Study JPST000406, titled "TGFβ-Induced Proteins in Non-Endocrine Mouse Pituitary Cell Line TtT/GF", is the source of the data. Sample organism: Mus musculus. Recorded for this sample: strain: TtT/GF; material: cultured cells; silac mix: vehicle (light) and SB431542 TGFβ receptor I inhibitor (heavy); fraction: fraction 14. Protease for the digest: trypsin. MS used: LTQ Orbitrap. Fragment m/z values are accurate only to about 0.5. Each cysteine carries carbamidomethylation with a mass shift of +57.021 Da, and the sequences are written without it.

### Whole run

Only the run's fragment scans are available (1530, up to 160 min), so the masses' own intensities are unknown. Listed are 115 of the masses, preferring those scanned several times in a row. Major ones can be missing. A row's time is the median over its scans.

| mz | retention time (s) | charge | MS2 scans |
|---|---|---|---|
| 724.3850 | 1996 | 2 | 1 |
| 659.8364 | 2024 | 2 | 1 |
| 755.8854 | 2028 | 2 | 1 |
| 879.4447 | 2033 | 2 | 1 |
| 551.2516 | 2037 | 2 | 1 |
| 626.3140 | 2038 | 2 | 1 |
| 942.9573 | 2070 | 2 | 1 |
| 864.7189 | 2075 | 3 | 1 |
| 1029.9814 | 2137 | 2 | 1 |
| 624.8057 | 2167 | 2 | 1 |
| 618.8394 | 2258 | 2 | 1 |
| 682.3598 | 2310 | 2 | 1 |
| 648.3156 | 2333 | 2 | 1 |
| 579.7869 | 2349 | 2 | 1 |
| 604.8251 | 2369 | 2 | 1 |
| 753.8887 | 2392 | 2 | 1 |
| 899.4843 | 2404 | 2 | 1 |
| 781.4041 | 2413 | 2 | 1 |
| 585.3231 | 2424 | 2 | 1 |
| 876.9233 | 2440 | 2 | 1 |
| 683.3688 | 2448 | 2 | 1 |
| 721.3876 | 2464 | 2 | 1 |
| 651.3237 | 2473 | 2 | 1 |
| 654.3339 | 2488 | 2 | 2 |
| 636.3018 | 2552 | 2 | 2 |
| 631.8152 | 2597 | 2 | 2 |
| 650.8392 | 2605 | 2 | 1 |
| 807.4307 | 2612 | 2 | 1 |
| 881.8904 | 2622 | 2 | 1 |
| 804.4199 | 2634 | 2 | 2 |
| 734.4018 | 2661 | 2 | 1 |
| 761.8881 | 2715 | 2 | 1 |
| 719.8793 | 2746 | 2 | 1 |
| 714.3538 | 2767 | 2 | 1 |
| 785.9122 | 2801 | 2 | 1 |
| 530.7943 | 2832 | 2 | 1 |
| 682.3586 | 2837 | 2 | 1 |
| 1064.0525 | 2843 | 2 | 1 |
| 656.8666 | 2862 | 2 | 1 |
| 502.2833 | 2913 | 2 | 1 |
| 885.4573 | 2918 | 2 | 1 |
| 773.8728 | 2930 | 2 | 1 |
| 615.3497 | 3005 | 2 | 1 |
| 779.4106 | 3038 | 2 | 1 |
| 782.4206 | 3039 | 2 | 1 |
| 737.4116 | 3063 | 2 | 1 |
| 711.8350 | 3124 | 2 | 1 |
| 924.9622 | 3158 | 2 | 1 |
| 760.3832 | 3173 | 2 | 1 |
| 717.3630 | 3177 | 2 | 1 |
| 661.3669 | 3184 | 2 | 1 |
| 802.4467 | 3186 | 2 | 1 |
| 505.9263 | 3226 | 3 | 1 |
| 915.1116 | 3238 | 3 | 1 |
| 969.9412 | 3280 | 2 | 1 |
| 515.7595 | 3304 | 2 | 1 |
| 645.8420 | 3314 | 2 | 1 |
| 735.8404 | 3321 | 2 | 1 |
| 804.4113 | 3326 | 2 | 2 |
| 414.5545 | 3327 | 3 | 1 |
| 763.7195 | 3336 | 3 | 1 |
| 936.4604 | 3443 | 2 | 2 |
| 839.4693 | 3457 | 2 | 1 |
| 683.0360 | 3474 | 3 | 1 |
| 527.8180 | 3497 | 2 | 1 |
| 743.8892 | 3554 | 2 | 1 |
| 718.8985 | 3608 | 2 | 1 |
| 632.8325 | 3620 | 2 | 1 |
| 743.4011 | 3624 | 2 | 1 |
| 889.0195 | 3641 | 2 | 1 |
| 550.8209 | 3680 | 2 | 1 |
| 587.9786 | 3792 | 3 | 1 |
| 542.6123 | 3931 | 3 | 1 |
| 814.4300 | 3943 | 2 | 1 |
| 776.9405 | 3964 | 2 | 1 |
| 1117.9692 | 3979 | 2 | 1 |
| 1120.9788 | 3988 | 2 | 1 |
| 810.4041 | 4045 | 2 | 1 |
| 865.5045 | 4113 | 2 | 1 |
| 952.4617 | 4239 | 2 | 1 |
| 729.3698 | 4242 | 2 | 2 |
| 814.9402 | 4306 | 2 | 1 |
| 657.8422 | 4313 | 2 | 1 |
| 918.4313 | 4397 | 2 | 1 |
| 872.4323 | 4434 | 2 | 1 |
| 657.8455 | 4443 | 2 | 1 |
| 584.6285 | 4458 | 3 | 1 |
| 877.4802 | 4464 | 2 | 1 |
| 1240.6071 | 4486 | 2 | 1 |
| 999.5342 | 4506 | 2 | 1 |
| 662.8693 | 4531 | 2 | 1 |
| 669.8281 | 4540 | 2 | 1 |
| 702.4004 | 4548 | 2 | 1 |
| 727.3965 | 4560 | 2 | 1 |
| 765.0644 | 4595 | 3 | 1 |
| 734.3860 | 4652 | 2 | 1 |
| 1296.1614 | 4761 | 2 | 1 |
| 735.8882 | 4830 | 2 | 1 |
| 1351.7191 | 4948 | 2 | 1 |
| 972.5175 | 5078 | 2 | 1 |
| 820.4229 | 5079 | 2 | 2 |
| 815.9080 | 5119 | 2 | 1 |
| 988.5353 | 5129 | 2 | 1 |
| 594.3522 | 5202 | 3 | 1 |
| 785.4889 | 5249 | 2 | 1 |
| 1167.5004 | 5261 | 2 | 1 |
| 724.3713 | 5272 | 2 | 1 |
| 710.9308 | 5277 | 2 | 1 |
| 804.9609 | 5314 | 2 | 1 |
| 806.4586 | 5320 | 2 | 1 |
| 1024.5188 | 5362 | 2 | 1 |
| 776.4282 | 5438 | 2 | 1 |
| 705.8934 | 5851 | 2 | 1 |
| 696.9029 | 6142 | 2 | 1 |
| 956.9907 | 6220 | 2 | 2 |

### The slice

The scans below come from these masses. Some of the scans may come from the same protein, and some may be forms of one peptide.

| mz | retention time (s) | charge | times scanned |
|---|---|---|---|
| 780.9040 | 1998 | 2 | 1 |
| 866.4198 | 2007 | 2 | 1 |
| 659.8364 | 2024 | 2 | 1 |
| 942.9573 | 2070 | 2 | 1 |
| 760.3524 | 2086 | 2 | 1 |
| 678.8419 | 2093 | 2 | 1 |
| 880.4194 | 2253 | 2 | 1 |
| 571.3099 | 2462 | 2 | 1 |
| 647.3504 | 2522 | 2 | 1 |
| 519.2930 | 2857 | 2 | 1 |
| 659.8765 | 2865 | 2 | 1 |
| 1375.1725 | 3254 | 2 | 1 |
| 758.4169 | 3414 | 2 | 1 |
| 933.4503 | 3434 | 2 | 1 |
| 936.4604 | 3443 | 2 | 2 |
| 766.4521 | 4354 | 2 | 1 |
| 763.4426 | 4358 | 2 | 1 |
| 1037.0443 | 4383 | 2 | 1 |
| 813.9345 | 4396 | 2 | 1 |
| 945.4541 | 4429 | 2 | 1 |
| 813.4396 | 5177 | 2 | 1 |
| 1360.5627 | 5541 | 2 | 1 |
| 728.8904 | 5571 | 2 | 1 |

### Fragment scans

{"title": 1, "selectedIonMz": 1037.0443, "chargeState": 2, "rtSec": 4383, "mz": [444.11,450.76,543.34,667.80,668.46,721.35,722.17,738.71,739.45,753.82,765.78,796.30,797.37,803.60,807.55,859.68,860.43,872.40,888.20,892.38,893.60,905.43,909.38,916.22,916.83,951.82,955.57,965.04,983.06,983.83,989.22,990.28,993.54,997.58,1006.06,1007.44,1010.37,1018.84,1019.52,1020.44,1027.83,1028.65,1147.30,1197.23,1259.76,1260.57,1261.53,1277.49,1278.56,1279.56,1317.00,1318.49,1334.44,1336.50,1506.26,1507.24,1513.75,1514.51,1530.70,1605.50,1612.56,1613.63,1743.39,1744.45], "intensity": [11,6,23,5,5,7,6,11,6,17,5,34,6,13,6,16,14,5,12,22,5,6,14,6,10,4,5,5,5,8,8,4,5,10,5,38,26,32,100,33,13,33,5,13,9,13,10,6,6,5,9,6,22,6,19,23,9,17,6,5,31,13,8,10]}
Top candidate: QLILVGDHCQLGPVVMCK[+6.0201]
Certainty: 0.99
Annotation:
- 444.11: y3+
- 543.34: y4+
- 753.82: y13++
- 765.78: b14++
- 796.30: y7+
- 797.37: y7+ isotope
- 803.60: y14++
- 859.68: y15++
- 892.38: y8-NH3+
- 909.38: y8+
- 916.83: y16++
- 1027.83: precursor-H2O++
- 1147.30: b10-NH3+
- 1197.23: y10+
- 1260.57: b11-NH3+
- 1261.53: b11-NH3+ isotope
- 1277.49: b11+
- 1278.56: b11+ isotope
- 1334.44: y11+ or b12+
- 1506.26: y13+
- 1513.75: b14-NH3+
- 1530.70: b14+
- 1605.50: y14+
- 1612.56: b15-NH3+
- 1613.63: b15-NH3+ isotope

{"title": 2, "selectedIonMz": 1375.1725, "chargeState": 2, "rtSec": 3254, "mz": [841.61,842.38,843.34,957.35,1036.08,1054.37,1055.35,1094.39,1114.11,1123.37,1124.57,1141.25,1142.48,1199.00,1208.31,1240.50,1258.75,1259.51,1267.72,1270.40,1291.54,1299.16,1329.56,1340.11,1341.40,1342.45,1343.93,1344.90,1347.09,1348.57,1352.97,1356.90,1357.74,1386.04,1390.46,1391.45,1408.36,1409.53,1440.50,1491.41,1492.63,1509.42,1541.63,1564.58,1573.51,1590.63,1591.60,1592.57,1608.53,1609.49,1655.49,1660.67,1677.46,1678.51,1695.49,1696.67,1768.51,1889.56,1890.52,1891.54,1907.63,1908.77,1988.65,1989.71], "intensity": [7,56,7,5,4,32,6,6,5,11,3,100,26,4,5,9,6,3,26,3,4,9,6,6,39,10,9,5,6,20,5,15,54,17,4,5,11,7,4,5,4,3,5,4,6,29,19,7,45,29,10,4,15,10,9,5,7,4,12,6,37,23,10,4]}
Top candidate: TNHIGHTGYLNTVTVSPDGSLCASGGK[+6.0201]
Certainty: 0.99
Annotation:
- 842.38: y9+
- 843.34: y9+ isotope
- 1054.37: y11+
- 1055.35: y11+ isotope
- 1094.39: b10+
- 1123.37: y12-H2O+
- 1141.25: y12+
- 1208.31: b11+
- 1240.50: y13+
- 1267.72: y25++
- 1291.54: b12-H2O+
- 1299.16: b26++
- 1341.40: y14+
- 1342.45: y14+ isotope
- 1390.46: b13-H2O+
- 1391.45: b13-NH3+
- 1408.36: b13+
- 1409.53: b13+ isotope
- 1440.50: y15+
- 1491.41: b14-H2O+
- 1509.42: b14+
- 1541.63: y16+
- 1590.63: b15-H2O+
- 1608.53: b15+
- 1609.49: b15+ isotope
- 1655.49: y17+
- 1677.46: b16-H2O+
- 1678.51: b16-H2O+ isotope
- 1695.49: b16+
- 1696.67: b16+ isotope
- 1768.51: y18+
- 1889.56: b18-H2O+
- 1890.52: b18-NH3+
- 1891.54: b18-NH3+ isotope
- 1907.63: b18+
- 1908.77: b18+ isotope
- 1988.65: y20+
- 1989.71: y20+ isotope

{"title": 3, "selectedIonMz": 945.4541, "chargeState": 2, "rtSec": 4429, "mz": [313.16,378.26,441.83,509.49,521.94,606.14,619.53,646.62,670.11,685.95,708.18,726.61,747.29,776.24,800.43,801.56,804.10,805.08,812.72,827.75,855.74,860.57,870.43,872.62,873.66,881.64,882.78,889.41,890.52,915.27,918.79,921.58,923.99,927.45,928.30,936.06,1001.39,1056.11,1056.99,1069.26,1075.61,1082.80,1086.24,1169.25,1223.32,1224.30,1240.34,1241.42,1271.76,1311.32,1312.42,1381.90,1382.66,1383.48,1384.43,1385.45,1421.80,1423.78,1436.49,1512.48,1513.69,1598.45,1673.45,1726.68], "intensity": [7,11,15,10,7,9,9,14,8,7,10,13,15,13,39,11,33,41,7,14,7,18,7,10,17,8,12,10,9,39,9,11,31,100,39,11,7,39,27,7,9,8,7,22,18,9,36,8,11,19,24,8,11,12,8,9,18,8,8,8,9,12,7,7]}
Top candidate: YQSEAAALNHWLQCAK
Certainty: 0.99
Annotation:
- 747.29: y13-H2O++
- 805.08: y6+
- 923.99: y7-H2O+
- 936.06: precursor-H2O++
- 1056.11: y8+
- 1056.99: y8+ isotope
- 1169.25: y9+
- 1223.32: y10-NH3+
- 1224.30: y10-NH3+ isotope
- 1240.34: y10+
- 1241.42: y10+ isotope
- 1311.32: y11+
- 1382.66: y12+
- 1383.48: y12+ isotope
- 1512.48: b13+
- 1598.45: y14+
- 1726.68: y15+

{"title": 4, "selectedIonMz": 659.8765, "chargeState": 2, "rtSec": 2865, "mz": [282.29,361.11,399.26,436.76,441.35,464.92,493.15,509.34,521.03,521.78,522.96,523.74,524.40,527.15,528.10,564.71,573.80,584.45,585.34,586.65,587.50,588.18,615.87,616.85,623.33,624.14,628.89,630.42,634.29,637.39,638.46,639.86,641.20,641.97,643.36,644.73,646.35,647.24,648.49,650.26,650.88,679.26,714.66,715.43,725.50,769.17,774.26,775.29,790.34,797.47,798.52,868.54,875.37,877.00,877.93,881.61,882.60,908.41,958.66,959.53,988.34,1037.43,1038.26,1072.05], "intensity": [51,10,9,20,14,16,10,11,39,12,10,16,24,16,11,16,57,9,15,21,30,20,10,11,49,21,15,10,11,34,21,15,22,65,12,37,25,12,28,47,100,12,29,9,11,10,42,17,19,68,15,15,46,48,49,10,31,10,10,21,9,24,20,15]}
Top candidate: TATGLTHIIETR[+6.0201]
Certainty: 0.99
Annotation:
- 282.29: y2+
- 524.40: y4+
- 527.15: b6-H2O+
- 573.80: y10++
- 637.39: y5+
- 650.88: precursor-H2O++
- 774.26: y6+
- 775.29: y6+ isotope
- 875.37: y7+
- 908.41: b9+
- 988.34: y8+
- 1037.43: b10+

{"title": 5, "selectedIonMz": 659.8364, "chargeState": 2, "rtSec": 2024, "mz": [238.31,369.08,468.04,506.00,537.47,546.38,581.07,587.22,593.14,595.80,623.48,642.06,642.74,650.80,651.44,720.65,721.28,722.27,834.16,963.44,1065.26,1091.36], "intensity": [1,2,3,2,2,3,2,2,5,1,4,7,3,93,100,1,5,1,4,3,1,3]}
Top candidate: QVQEIQSHMGR[+6.0201]
Certainty: 0.99
Annotation:
- 369.08: y3+
- 468.04: b4-NH3+
- 546.38: y9++
- 593.14: y5+
- 650.80: precursor-H2O++
- 721.28: y6+
- 722.27: y6+ isotope
- 834.16: y7+
- 963.44: y8+
- 1091.36: y9+

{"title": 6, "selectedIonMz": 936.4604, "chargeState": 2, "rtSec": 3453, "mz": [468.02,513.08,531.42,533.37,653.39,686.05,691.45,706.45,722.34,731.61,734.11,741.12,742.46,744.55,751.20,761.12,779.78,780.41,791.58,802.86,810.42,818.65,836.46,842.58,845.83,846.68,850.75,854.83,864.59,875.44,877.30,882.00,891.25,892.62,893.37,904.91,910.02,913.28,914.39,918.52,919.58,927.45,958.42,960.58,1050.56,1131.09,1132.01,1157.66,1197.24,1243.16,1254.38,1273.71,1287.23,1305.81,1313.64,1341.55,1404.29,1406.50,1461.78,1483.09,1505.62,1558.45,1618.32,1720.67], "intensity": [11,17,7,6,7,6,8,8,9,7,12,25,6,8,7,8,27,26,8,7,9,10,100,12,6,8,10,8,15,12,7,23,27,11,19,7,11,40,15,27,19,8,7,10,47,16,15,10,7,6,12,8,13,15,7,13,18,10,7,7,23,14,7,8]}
Top candidate: TVIGCSGFHGDCLTLTK[+6.0201]
Certainty: 0.99
Annotation:
- 468.02: y4+
- 513.08: b5-H2O+
- 741.12: y6+
- 751.20: y13++
- 779.78: y14++
- 836.46: y15++
- 913.28: y8+
- 914.39: y8+ isotope
- 927.45: precursor-H2O++
- 1050.56: y9+
- 1131.09: b11+
- 1197.24: y10+
- 1254.38: y11+
- 1341.55: y12+
- 1404.29: b13+
- 1505.62: b14+
- 1558.45: y14+
- 1618.32: b15+

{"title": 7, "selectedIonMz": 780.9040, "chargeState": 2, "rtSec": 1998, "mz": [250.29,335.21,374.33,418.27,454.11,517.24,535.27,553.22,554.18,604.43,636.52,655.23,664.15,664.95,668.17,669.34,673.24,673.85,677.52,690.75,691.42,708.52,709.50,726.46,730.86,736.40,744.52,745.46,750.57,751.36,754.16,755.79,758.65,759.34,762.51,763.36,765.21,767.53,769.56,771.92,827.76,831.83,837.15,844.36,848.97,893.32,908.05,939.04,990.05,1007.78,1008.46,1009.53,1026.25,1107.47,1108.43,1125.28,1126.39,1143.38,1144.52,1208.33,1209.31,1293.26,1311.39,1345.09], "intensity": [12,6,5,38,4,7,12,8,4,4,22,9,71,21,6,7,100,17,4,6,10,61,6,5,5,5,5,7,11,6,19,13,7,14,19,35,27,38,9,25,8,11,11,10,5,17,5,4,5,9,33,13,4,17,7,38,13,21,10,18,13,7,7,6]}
Top candidate: SQHTVDTTSSVPAPK[+6.0201]
Certainty: 0.99
Annotation:
- 250.29: y2+
- 335.21: b3-H2O+
- 418.27: y4+
- 454.11: b4+
- 517.24: y5+
- 535.27: b5-H2O+
- 553.22: b5+
- 604.43: y6+
- 668.17: b6+
- 673.24: y13++
- 691.42: y7+
- 771.92: precursor-H2O++
- 893.32: y9+
- 1008.46: y10+
- 1009.53: y10+ isotope
- 1026.25: b10-H2O+
- 1107.47: y11+
- 1108.43: y11+ isotope
- 1125.28: b11-H2O+
- 1143.38: b11+
- 1144.52: b11+ isotope
- 1208.33: y12+
- 1209.31: y12+ isotope
- 1311.39: b13+

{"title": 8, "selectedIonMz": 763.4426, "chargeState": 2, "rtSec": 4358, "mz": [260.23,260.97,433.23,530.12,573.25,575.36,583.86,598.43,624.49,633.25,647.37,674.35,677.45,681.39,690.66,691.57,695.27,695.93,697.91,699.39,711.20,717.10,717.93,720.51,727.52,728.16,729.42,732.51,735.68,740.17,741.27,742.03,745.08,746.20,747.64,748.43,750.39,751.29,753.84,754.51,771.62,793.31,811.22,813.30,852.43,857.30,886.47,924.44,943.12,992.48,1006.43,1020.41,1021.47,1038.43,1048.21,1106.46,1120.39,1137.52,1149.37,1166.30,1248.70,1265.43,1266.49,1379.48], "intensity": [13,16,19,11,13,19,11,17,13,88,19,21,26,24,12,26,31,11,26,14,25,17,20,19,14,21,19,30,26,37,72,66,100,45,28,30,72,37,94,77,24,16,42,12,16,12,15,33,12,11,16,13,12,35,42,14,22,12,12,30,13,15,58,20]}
Top candidate: FLVQNIHTLAELK
Certainty: 0.99
Annotation:
- 260.97: b2+
- 573.25: y5+
- 583.86: y10++
- 633.25: y11++
- 674.35: y6+
- 754.51: precursor-H2O++
- 793.31: y7-H2O+
- 811.22: y7+
- 852.43: b7+
- 924.44: y8+
- 1020.41: y9-H2O+
- 1038.43: y9+
- 1120.39: b10-NH3+
- 1137.52: b10+
- 1265.43: y11+
- 1266.49: b11+
- 1379.48: b12+

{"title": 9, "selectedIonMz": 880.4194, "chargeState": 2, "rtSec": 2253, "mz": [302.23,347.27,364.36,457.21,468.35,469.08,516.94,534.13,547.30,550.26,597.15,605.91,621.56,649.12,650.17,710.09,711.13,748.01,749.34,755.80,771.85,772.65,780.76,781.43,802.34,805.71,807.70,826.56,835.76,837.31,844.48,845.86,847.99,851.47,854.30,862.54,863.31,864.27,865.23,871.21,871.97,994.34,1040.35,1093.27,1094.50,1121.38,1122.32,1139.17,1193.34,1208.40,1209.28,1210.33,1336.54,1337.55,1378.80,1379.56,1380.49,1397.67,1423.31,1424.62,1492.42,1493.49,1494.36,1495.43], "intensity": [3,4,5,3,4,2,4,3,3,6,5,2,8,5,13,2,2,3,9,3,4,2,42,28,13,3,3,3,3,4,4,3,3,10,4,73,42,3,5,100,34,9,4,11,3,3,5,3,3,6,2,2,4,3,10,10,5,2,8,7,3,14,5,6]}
Top candidate: QAHSQDVNCVAWNPK[+6.0201]
Certainty: 0.99
Annotation:
- 534.13: b5-H2O+
- 547.30: y9++
- 550.26: y4+
- 649.12: b6-H2O+
- 650.17: b6-NH3+
- 749.34: b7-NH3+
- 780.76: y13++
- 871.21: precursor-H2O++
- 994.34: y8+
- 1040.35: b9+
- 1093.27: y9+
- 1121.38: b10-H2O+
- 1122.32: b10-NH3+
- 1139.17: b10+
- 1193.34: b11-NH3+
- 1208.40: y10+
- 1209.28: y10+ isotope
- 1210.33: b11+
- 1336.54: y11+
- 1337.55: y11+ isotope
- 1423.31: y12+
- 1492.42: b13-H2O+
- 1493.49: b13-NH3+
- 1494.36: b13-NH3+ isotope

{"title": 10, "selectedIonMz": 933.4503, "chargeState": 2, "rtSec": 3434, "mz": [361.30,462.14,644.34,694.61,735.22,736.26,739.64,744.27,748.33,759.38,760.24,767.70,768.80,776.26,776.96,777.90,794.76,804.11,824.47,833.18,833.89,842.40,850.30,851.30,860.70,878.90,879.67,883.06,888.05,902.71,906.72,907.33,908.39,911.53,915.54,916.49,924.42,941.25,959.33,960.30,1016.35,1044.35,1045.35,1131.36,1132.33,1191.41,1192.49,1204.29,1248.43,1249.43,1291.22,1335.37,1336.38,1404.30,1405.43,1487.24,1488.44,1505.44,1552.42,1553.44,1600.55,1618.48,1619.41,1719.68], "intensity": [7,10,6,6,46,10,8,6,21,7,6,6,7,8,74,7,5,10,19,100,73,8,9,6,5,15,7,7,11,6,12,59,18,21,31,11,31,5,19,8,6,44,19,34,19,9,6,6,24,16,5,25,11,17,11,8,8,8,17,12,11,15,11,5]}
Relative to scan 6, the neutral mass is about 6.02 Da lighter. The peaks in common include that scan's b11+, b13+, b14+ and b15+. Moved by the same mass: scan 6's y4+ to 462.14, y6+ to 735.22, y8+ to 907.33, y9+ to 1044.35, y10+ to 1191.41.
Top candidate: TVIGCSGFHGDCLTLTK
Certainty: 0.99
Annotation:
- 462.14: y4+
- 735.22: y6+
- 736.26: y6+ isotope
- 748.33: y13++
- 767.70: y14-H2O++
- 776.96: y14++
- 804.11: b8-H2O+
- 833.18: y15++
- 850.30: y7+
- 851.30: y7+ isotope
- 907.33: y8+
- 908.39: y8+ isotope
- 924.42: precursor-H2O++
- 941.25: b9-H2O+
- 959.33: b9+
- 960.30: b9+ isotope
- 1016.35: b10+
- 1044.35: y9+
- 1045.35: y9+ isotope
- 1131.36: b11+
- 1132.33: b11+ isotope
- 1191.41: y10+
- 1192.49: y10+ isotope
- 1248.43: y11+
- 1249.43: y11+ isotope
- 1291.22: b12+
- 1335.37: y12+
- 1336.38: y12+ isotope
- 1404.30: b13+
- 1405.43: b13+ isotope
- 1505.44: b14+
- 1552.42: y14+
- 1553.44: y14+ isotope
- 1600.55: b15-H2O+
- 1618.48: b15+
- 1619.41: b15+ isotope
- 1719.68: b16+

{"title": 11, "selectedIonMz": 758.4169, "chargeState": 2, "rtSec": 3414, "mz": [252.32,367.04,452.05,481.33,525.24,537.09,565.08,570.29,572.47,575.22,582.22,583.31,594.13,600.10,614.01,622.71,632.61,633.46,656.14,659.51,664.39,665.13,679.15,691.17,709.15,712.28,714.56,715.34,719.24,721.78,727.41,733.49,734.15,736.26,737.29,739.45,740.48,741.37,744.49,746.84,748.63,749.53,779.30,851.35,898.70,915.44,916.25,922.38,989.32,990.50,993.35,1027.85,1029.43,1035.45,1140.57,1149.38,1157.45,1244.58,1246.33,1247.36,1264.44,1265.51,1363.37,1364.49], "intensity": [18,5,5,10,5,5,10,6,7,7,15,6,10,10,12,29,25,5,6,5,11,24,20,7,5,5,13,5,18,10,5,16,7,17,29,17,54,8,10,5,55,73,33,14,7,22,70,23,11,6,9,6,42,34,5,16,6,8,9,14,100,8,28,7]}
Top candidate: TGLSQLHNALNDVK[+6.0201]
Certainty: 0.99
Annotation:
- 367.04: y3+
- 481.33: y4+
- 570.29: y10-H2O++
- 575.22: b11++
- 582.22: b6-H2O+
- 594.13: y5+
- 600.10: b6+
- 622.71: y11++
- 665.13: y6+
- 679.15: y12++
- 719.24: b7-H2O+
- 737.29: b7+
- 749.53: precursor-H2O++
- 779.30: y7+
- 851.35: b8+
- 916.25: y8+
- 922.38: b9+
- 1029.43: y9+
- 1035.45: b10+
- 1140.57: y10-NH3+
- 1149.38: b11+
- 1157.45: y10+
- 1244.58: y11+
- 1264.44: b12+
- 1265.51: b12+ isotope

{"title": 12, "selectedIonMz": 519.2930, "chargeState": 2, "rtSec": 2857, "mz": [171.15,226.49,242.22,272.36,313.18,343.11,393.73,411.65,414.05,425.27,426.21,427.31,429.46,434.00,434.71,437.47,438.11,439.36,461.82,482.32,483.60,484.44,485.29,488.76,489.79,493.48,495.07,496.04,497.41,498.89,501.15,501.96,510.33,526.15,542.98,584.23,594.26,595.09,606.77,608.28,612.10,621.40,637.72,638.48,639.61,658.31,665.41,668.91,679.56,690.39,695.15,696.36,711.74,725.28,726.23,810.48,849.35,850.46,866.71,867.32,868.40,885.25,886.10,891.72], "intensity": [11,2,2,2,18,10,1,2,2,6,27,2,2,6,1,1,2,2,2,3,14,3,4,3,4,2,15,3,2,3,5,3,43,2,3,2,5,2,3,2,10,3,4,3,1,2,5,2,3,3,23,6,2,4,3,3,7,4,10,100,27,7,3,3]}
Top candidate: AVGDGIVLCK[+6.0201]
Certainty: 0.99
Annotation:
- 171.15: b2+
- 313.18: y2+
- 343.11: b4+
- 426.21: y3+
- 427.31: y3+ isotope
- 483.60: y9++
- 495.07: b6-H2O+
- 496.04: b6-H2O+ isotope
- 510.33: precursor-H2O++
- 584.23: a7+
- 594.26: b7-H2O+
- 595.09: b7-H2O+ isotope
- 612.10: b7+
- 695.15: y6+
- 725.28: b8+
- 849.35: y8-H2O+
- 867.32: y8+
- 868.40: y8+ isotope
- 885.25: b9+
- 886.10: b9+ isotope

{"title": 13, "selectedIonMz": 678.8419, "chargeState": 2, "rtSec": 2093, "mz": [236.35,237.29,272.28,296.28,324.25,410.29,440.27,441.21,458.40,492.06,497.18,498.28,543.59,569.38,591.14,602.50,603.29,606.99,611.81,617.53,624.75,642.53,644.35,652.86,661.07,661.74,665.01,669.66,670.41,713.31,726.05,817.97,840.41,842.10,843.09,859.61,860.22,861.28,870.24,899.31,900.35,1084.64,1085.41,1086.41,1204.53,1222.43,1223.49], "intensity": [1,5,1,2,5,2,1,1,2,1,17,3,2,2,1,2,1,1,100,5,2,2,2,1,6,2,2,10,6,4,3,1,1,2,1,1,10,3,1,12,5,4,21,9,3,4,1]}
Top candidate: K[+6.0201]HWWTDSGAEK[+6.0201]
Certainty: 0.99
Annotation:
- 497.18: y5+
- 498.28: y5+ isotope
- 611.81: y10++
- 669.66: precursor-H2O++
- 713.31: y7+
- 860.22: b6+
- 861.28: b6+ isotope
- 899.31: y8+
- 900.35: y8+ isotope
- 1085.41: y9+
- 1086.41: y9+ isotope
- 1222.43: y10+
- 1223.49: y10+ isotope

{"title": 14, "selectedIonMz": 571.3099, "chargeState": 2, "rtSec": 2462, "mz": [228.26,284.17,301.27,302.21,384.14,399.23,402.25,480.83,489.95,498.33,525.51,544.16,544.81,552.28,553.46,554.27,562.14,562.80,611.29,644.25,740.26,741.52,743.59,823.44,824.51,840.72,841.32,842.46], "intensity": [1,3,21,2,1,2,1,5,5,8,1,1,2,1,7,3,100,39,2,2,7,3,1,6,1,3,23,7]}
Top candidate: YHTEIVFAR[+6.0201]
Certainty: 0.99
Annotation:
- 301.27: b2+
- 399.23: y3+
- 480.83: y8-H2O++
- 489.95: y8++
- 498.33: y4+
- 562.14: precursor-H2O++
- 644.25: b5+
- 740.26: y6+
- 823.44: y7-H2O+
- 841.32: y7+
- 842.46: y7+ isotope

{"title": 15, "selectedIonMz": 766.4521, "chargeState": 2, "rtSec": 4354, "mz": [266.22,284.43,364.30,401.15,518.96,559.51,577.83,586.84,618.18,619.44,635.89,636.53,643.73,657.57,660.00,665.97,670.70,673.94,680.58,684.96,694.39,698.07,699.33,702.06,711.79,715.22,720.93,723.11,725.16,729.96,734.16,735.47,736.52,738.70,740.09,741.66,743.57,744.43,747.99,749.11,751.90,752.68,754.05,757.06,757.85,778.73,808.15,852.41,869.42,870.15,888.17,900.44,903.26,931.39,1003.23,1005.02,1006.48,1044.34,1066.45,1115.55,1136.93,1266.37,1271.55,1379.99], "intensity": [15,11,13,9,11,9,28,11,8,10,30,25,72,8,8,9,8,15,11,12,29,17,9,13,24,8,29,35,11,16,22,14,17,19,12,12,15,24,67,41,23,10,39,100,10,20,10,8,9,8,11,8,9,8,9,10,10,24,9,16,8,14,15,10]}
Against scan 8, the neutral mass is about 6.02 Da heavier. Shared peaks include that scan's b7+ and b11+. Moved by the same mass, divided by the ion's charge: scan 8's y9+ to 1044.34, y10++ to 586.84, y11+ to 1271.55, y11++ to 636.53.
Top candidate: FLVQNIHTLAELK[+6.0201]
Certainty: 0.99
Annotation:
- 266.22: y2+
- 586.84: y10++
- 636.53: y11++
- 715.22: b6+
- 757.06: precursor-H2O++
- 852.41: b7+
- 1044.34: y9+
- 1066.45: b9+
- 1266.37: b11+
- 1271.55: y11+

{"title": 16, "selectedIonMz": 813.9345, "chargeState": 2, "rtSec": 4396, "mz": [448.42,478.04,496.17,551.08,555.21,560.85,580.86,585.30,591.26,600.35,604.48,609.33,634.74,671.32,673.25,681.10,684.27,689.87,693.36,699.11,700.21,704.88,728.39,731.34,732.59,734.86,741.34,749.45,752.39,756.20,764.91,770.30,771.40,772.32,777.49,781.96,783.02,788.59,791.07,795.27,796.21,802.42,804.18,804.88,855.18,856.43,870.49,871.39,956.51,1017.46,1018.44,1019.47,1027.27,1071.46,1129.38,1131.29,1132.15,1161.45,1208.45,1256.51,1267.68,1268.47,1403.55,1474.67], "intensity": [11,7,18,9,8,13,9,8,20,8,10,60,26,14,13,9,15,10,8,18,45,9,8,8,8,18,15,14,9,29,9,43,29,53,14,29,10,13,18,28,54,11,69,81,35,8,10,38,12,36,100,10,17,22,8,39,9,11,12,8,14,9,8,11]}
Top candidate: SAAEHLFVTATQFAK[+6.0201]
Certainty: 0.99
Annotation:
- 478.04: b5-H2O+
- 496.17: b5+
- 591.26: b6-H2O+
- 600.35: y5+
- 609.33: b6+
- 634.74: y11++
- 671.32: y6+
- 728.39: a7+
- 734.86: y13++
- 756.20: b7+
- 770.30: y14++
- 772.32: y7+
- 804.88: precursor-H2O++
- 855.18: b8+
- 871.39: y8+
- 956.51: b9+
- 1018.44: y9+
- 1019.47: y9+ isotope
- 1027.27: b10+
- 1131.29: y10+
- 1132.15: y10+ isotope
- 1256.51: b12+
- 1403.55: b13+
- 1474.67: b14+

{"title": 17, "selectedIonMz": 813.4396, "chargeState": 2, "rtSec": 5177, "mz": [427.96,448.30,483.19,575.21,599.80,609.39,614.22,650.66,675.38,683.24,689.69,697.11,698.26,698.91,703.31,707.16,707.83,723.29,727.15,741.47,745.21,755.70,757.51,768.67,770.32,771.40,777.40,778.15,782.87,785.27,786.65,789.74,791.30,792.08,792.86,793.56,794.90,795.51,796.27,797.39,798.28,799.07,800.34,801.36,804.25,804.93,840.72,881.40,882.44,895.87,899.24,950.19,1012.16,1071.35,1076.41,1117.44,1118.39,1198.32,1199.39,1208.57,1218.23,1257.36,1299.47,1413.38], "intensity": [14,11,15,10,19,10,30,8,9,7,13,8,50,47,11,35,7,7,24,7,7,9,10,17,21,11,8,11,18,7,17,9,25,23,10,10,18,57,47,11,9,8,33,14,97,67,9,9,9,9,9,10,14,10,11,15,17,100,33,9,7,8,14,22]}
Top candidate: IVNTPFQVLMNSEK[+6.0201]
Certainty: 0.99
Annotation:
- 427.96: b4+
- 483.19: y4+
- 599.80: y10++
- 614.22: y5+
- 707.16: y12++
- 727.15: y6+
- 800.34: b7+
- 801.36: b7+ isotope
- 804.25: precursor-H2O++
- 881.40: b8-H2O+
- 899.24: b8+
- 1198.32: y10+
- 1199.39: y10+ isotope
- 1257.36: b11+
- 1299.47: y11+
- 1413.38: y12+

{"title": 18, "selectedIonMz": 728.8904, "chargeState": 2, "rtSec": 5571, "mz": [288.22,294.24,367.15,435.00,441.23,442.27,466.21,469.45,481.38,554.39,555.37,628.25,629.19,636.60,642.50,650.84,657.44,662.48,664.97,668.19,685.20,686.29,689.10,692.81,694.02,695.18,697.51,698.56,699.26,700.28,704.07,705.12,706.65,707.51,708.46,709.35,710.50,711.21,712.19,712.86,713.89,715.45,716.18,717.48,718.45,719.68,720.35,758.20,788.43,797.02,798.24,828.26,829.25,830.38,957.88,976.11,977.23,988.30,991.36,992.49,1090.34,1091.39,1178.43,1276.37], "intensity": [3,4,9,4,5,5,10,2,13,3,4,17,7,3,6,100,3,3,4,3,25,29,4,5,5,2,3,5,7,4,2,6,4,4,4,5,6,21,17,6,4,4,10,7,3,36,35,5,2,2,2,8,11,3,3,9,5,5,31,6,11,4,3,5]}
Top candidate: GVPLVYEAFNWR[+6.0201]
Certainty: 0.99
Annotation:
- 367.15: y2+ or b4+
- 466.21: b5+
- 628.25: y4+
- 650.84: y10++
- 699.26: y5+
- 719.68: precursor-H2O++
- 758.20: b7+
- 828.26: y6+
- 829.25: b8+
- 830.38: b8+ isotope
- 991.36: y7+
- 992.49: y7+ isotope
- 1090.34: y8+
- 1091.39: y8+ isotope

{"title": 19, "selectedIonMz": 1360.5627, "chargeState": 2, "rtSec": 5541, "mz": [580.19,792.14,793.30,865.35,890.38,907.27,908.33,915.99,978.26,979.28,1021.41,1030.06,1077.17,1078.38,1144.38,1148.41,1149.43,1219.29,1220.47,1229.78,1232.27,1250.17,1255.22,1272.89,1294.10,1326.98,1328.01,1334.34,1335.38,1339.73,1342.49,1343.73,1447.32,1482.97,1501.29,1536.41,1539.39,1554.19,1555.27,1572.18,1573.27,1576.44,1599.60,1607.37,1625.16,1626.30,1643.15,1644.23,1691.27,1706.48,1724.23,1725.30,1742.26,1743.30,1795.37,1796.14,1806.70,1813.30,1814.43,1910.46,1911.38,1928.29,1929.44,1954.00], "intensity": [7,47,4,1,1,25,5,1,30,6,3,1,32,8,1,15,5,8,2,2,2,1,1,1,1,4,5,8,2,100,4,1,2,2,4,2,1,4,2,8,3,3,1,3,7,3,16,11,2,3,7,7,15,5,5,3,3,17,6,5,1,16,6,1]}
Top candidate: DFSSQDSFDDELDAAVADPDEFER
Certainty: 0.99
Annotation:
- 580.19: y4+
- 792.14: y6+
- 793.30: y6+ isotope
- 907.27: y7+
- 908.33: y7+ isotope
- 978.26: y8+
- 979.28: y8+ isotope
- 1077.17: y9+
- 1148.41: y10+
- 1149.43: y10+ isotope
- 1219.29: y11+
- 1220.47: y11+ isotope
- 1255.22: b11-H2O+
- 1334.34: y12+
- 1335.38: y12+ isotope
- 1501.29: b13+
- 1554.19: b14-H2O+
- 1572.18: b14+
- 1573.27: b14+ isotope
- 1576.44: y14+
- 1643.15: b15+
- 1644.23: b15+ isotope
- 1742.26: b16+
- 1743.30: b16+ isotope
- 1795.37: b17-H2O+
- 1806.70: y16+
- 1813.30: b17+
- 1814.43: b17+ isotope
- 1910.46: b18-H2O+
- 1928.29: b18+
- 1929.44: b18+ isotope

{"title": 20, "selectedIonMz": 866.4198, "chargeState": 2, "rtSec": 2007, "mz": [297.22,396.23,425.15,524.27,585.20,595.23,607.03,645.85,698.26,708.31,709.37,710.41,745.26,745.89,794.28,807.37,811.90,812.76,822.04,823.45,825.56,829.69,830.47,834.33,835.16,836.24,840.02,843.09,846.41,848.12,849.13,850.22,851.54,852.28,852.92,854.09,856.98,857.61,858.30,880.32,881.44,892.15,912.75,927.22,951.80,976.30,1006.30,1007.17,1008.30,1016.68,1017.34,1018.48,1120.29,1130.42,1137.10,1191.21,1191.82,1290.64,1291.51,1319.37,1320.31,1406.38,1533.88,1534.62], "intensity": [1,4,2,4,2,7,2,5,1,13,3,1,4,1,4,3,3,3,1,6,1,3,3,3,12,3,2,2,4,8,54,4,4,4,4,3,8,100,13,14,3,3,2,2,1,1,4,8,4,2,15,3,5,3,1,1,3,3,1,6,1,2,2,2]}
Top candidate: QNAQCLHGDIAQSQR[+6.0201]
Certainty: 0.99
Annotation:
- 396.23: y3+
- 524.27: y4+
- 585.20: b5-NH3+
- 595.23: y5+
- 645.85: y11++
- 708.31: y6+
- 709.37: y6+ isotope
- 745.26: y13++
- 823.45: y7+
- 834.33: b7-H2O+
- 835.16: b7-NH3+
- 836.24: b7-NH3+ isotope
- 852.28: b7+
- 857.61: precursor-H2O++
- 858.30: precursor-NH3++
- 880.32: y8+
- 881.44: y8+ isotope
- 892.15: b8-NH3+
- 1006.30: b9-H2O+
- 1007.17: b9-NH3+
- 1008.30: b9-NH3+ isotope
- 1017.34: y9+
- 1018.48: y9+ isotope
- 1120.29: b10-NH3+
- 1130.42: y10+
- 1290.64: y11+
- 1291.51: y11+ isotope
- 1319.37: b12-NH3+
- 1320.31: b12-NH3+ isotope
- 1534.62: b14-NH3+

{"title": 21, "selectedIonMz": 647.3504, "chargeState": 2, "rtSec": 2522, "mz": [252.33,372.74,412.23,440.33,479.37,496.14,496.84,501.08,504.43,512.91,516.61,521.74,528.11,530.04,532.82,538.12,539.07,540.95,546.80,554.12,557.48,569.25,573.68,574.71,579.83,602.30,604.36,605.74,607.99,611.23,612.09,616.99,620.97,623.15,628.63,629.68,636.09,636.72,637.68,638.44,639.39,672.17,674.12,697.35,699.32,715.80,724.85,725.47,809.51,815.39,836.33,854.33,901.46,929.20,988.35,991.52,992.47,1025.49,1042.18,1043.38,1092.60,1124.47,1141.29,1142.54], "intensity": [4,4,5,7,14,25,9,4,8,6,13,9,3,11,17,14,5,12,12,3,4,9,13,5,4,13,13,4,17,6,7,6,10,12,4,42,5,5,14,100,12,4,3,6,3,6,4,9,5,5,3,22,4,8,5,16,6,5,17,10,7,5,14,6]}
Top candidate: SNTHEFVNLVK[+6.0201]
Certainty: 0.99
Annotation:
- 412.23: a4+
- 479.37: y4+
- 496.14: y8++
- 521.74: b9++
- 546.80: y9++
- 569.25: b5+
- 638.44: precursor-H2O++
- 699.32: b6-NH3+
- 725.47: y6+
- 815.39: b7+
- 836.33: y7-H2O+
- 854.33: y7+
- 929.20: b8+
- 991.52: y8+
- 992.47: y8+ isotope
- 1025.49: b9-NH3+
- 1042.18: b9+
- 1092.60: y9+
- 1124.47: b10-NH3+
- 1141.29: b10+

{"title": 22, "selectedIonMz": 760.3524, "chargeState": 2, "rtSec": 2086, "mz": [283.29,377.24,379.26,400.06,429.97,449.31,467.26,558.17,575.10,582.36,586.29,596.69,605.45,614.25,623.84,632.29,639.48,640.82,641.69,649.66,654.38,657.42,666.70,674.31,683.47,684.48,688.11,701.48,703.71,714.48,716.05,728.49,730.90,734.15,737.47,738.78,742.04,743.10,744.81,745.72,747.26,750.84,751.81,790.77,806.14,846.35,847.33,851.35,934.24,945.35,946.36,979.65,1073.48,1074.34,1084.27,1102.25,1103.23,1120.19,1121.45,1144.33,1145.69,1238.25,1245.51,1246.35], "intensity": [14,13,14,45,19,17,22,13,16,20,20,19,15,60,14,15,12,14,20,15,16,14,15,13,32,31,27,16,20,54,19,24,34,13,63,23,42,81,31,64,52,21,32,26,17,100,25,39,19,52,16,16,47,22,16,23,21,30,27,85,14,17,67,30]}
Top candidate: NCTAGAVYTYHEK[+6.0201]
Certainty: 0.99
Annotation:
- 429.97: b4-NH3+
- 558.17: b6-NH3+
- 575.10: b6+
- 582.36: y4+
- 674.31: b7+
- 846.35: y6+
- 847.33: y6+ isotope
- 945.35: y7+
- 946.36: y7+ isotope
- 1073.48: y9+
- 1074.34: y9+ isotope
- 1084.27: b10-NH3+
- 1144.33: y10+
- 1245.51: y11+
- 1246.35: y11+ isotope

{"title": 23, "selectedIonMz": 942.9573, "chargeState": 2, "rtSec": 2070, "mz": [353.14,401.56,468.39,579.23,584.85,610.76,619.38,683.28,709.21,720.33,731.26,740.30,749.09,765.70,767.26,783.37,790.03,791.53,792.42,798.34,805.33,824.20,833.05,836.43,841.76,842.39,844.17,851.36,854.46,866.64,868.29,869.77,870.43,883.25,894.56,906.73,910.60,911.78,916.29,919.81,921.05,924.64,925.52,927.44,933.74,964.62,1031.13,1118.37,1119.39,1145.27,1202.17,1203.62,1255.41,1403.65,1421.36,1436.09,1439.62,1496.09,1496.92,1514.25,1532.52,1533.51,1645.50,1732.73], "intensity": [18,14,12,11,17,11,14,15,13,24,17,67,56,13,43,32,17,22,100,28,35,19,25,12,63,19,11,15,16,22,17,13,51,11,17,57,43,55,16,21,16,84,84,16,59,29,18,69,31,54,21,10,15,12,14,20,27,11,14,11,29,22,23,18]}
Top candidate: TTVSGPSHSYQGSQDLSK[+6.0201]
Certainty: 0.99
Annotation:
- 353.14: y3+
- 579.23: y5-NH3+
- 683.28: y6+
- 709.21: b14++
- 720.33: y13++
- 740.30: y7+
- 749.09: y14++ or b8-H2O+
- 767.26: b8+
- 783.37: y15-H2O++
- 792.42: y15++
- 841.76: y16++
- 851.36: y8-NH3+
- 868.29: y8+
- 933.74: precursor-H2O++
- 1118.37: y10+
- 1119.39: y10+ isotope
- 1145.27: b11+
- 1255.41: y11+
- 1439.62: y13+
- 1532.52: b15+
- 1533.51: b15+ isotope
- 1645.50: b16+
- 1732.73: b17+

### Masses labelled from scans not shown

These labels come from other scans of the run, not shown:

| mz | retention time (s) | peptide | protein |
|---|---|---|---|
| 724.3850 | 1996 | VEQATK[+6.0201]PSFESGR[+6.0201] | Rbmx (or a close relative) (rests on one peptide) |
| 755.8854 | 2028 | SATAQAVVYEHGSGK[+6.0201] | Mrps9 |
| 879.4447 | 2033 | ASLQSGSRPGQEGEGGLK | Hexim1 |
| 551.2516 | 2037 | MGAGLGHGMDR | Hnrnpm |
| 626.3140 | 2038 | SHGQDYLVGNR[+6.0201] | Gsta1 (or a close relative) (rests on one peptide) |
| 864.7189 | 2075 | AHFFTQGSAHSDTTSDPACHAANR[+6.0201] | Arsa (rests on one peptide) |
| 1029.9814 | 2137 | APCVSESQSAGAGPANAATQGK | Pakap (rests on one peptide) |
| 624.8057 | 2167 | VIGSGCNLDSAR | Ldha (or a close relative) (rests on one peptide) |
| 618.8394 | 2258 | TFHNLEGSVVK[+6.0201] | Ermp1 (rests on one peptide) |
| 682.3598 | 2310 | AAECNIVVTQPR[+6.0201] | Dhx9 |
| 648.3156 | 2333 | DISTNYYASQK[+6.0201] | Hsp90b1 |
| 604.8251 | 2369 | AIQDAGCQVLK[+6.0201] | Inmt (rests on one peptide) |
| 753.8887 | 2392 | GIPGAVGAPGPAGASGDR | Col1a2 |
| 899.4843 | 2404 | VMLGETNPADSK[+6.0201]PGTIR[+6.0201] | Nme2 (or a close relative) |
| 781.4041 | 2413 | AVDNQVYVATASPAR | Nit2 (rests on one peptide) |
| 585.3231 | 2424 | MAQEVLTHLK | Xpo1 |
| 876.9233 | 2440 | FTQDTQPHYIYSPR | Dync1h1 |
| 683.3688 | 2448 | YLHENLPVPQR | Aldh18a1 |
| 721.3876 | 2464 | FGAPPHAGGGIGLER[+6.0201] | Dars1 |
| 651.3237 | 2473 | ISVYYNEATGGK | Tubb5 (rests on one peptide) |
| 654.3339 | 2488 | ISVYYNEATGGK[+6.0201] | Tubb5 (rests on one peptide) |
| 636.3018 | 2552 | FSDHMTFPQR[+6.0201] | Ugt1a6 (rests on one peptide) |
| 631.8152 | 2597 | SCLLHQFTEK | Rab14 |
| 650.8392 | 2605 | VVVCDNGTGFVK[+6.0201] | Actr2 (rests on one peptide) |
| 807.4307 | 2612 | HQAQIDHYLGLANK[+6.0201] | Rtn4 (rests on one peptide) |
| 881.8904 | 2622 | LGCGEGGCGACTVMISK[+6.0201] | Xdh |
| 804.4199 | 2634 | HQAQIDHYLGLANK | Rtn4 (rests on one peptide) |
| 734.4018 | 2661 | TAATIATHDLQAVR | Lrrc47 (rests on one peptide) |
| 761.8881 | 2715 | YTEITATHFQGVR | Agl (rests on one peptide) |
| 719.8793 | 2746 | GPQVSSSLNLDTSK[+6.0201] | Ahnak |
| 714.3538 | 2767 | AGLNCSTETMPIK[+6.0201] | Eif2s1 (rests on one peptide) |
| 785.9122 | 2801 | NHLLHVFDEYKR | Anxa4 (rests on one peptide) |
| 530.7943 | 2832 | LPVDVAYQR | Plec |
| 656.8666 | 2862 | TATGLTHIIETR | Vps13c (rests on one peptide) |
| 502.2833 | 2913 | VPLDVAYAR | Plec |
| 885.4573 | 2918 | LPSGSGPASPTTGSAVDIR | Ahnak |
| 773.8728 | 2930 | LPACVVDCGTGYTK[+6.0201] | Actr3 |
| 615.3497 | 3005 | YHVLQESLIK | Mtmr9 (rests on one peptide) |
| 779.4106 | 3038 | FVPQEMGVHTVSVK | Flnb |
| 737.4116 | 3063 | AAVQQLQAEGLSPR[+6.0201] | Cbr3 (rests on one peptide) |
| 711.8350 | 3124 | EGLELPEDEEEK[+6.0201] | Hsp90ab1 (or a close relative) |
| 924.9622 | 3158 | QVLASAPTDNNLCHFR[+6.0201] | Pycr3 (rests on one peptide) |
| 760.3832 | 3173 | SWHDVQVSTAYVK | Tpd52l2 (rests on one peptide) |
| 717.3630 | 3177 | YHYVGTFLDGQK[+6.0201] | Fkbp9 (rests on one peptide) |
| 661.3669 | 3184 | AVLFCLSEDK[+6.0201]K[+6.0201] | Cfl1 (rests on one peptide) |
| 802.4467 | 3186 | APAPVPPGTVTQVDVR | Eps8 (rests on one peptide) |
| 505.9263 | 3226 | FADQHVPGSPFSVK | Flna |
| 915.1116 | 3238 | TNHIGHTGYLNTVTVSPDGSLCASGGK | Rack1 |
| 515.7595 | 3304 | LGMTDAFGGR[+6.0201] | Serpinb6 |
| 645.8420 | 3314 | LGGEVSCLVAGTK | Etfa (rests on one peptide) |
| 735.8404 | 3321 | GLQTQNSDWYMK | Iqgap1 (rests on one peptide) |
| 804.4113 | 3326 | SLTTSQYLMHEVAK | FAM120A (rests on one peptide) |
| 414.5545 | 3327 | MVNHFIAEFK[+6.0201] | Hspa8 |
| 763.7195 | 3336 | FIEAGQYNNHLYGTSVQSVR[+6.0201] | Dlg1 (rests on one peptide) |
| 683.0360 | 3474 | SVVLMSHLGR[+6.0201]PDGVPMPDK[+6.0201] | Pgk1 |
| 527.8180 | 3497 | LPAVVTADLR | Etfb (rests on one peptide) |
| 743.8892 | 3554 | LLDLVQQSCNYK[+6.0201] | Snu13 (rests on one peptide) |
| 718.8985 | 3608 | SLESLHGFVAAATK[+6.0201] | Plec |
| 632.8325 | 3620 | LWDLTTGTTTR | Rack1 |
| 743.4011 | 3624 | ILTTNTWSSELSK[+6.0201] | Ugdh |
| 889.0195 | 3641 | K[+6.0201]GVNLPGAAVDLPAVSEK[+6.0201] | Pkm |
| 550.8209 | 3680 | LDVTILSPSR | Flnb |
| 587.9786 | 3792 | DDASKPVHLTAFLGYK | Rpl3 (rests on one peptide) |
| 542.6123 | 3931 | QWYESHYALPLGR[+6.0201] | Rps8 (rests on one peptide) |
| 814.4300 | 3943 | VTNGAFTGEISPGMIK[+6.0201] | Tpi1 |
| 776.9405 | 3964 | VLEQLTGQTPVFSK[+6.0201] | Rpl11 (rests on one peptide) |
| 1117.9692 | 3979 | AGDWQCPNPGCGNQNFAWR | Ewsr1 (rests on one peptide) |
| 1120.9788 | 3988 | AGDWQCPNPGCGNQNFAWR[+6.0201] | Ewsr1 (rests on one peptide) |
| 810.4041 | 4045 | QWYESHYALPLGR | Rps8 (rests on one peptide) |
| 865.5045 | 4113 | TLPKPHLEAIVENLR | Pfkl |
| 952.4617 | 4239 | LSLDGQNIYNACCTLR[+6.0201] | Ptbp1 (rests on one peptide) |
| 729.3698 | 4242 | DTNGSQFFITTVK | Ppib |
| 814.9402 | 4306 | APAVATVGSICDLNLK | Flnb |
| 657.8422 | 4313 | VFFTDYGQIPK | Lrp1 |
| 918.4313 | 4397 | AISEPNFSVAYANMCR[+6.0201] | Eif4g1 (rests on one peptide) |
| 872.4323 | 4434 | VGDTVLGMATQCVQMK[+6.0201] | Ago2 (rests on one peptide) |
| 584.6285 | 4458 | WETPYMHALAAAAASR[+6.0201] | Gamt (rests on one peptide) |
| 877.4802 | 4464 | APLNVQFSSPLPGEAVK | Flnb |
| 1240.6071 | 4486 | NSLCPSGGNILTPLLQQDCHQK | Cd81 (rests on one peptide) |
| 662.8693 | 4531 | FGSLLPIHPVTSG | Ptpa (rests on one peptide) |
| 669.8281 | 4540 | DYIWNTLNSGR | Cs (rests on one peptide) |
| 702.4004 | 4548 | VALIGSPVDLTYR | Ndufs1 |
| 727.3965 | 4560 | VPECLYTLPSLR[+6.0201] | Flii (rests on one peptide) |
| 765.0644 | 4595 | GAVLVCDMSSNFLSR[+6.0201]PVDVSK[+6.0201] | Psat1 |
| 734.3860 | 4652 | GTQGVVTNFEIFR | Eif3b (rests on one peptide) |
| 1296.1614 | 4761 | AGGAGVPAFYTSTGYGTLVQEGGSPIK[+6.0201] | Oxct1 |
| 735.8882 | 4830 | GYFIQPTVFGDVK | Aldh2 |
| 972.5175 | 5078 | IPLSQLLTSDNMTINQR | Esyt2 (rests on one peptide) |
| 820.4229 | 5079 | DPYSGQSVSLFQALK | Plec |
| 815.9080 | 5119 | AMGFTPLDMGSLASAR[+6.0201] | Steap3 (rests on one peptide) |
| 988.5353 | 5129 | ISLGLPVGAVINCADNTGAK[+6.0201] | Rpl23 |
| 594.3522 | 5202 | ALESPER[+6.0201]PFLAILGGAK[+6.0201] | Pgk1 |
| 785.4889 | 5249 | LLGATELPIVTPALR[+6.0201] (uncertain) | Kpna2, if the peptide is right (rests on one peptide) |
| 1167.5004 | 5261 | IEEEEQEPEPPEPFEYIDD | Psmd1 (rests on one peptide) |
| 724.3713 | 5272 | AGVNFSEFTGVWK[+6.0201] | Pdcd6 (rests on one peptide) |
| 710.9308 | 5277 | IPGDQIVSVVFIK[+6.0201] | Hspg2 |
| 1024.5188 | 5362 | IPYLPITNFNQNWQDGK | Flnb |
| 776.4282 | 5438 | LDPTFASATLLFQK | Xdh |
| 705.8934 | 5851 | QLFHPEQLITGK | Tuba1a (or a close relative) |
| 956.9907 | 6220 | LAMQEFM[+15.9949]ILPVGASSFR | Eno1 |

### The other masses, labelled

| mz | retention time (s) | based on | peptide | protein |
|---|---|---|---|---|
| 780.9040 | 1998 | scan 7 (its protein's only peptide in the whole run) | SQHTVDTTSSVPAPK[+6.0201] | Ubap2 (rests on one peptide) |
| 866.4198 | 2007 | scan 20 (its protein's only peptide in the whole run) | QNAQCLHGDIAQSQR[+6.0201] | Ddx50 (rests on one peptide) |
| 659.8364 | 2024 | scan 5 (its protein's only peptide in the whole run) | QVQEIQSHMGR[+6.0201] | Gosr2 (rests on one peptide) |
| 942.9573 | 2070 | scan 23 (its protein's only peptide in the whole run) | TTVSGPSHSYQGSQDLSK[+6.0201] | Dhrs13 (rests on one peptide) |
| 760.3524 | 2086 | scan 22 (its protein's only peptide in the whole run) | NCTAGAVYTYHEK[+6.0201] | Nosip (rests on one peptide) |
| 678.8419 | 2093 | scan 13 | K[+6.0201]HWWTDSGAEK[+6.0201] | Col3a1 |
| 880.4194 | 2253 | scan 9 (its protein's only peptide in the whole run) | QAHSQDVNCVAWNPK[+6.0201] | Ciao1 (rests on one peptide) |
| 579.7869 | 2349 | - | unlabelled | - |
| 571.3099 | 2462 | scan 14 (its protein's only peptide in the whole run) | YHTEIVFAR[+6.0201] | Atp1a1 (rests on one peptide) |
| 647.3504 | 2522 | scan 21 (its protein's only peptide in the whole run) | SNTHEFVNLVK[+6.0201] | Vps26a (rests on one peptide) |
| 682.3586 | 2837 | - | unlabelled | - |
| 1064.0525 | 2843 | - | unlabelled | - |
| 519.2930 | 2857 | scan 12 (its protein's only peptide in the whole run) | AVGDGIVLCK[+6.0201] | Pls3 (or a close relative) (rests on one peptide) |
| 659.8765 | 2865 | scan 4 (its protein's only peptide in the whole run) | TATGLTHIIETR[+6.0201] | Vps13c (rests on one peptide) |
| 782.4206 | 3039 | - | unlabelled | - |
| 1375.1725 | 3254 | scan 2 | TNHIGHTGYLNTVTVSPDGSLCASGGK[+6.0201] | Rack1 |
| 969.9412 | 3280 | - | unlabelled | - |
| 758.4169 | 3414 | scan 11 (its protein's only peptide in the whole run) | TGLSQLHNALNDVK[+6.0201] | Exoc3 (rests on one peptide) |
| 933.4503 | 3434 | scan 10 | TVIGCSGFHGDCLTLTK | Psmb1 |
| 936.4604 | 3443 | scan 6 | TVIGCSGFHGDCLTLTK[+6.0201] | Psmb1 |
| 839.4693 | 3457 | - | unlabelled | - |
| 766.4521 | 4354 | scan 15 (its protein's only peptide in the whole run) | FLVQNIHTLAELK[+6.0201] | Brix1 (rests on one peptide) |
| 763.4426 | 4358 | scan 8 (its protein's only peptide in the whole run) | FLVQNIHTLAELK | Brix1 (rests on one peptide) |
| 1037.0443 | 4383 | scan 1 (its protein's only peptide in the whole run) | QLILVGDHCQLGPVVMCK[+6.0201] | Upf1 (rests on one peptide) |
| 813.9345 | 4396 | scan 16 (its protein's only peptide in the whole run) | SAAEHLFVTATQFAK[+6.0201] | Arhgef12 (rests on one peptide) |
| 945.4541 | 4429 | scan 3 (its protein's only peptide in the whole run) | YQSEAAALNHWLQCAK | Syne1 (rests on one peptide) |
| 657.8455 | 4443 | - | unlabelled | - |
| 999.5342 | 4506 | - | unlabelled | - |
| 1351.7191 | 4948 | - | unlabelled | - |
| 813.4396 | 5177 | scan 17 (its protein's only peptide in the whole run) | IVNTPFQVLMNSEK[+6.0201] | Tm9sf4 (rests on one peptide) |
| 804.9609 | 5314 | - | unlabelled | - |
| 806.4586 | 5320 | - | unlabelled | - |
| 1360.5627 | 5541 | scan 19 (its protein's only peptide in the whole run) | DFSSQDSFDDELDAAVADPDEFER | Pla2g4a (rests on one peptide) |
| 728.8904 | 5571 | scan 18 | GVPLVYEAFNWR[+6.0201] | Pck2 |
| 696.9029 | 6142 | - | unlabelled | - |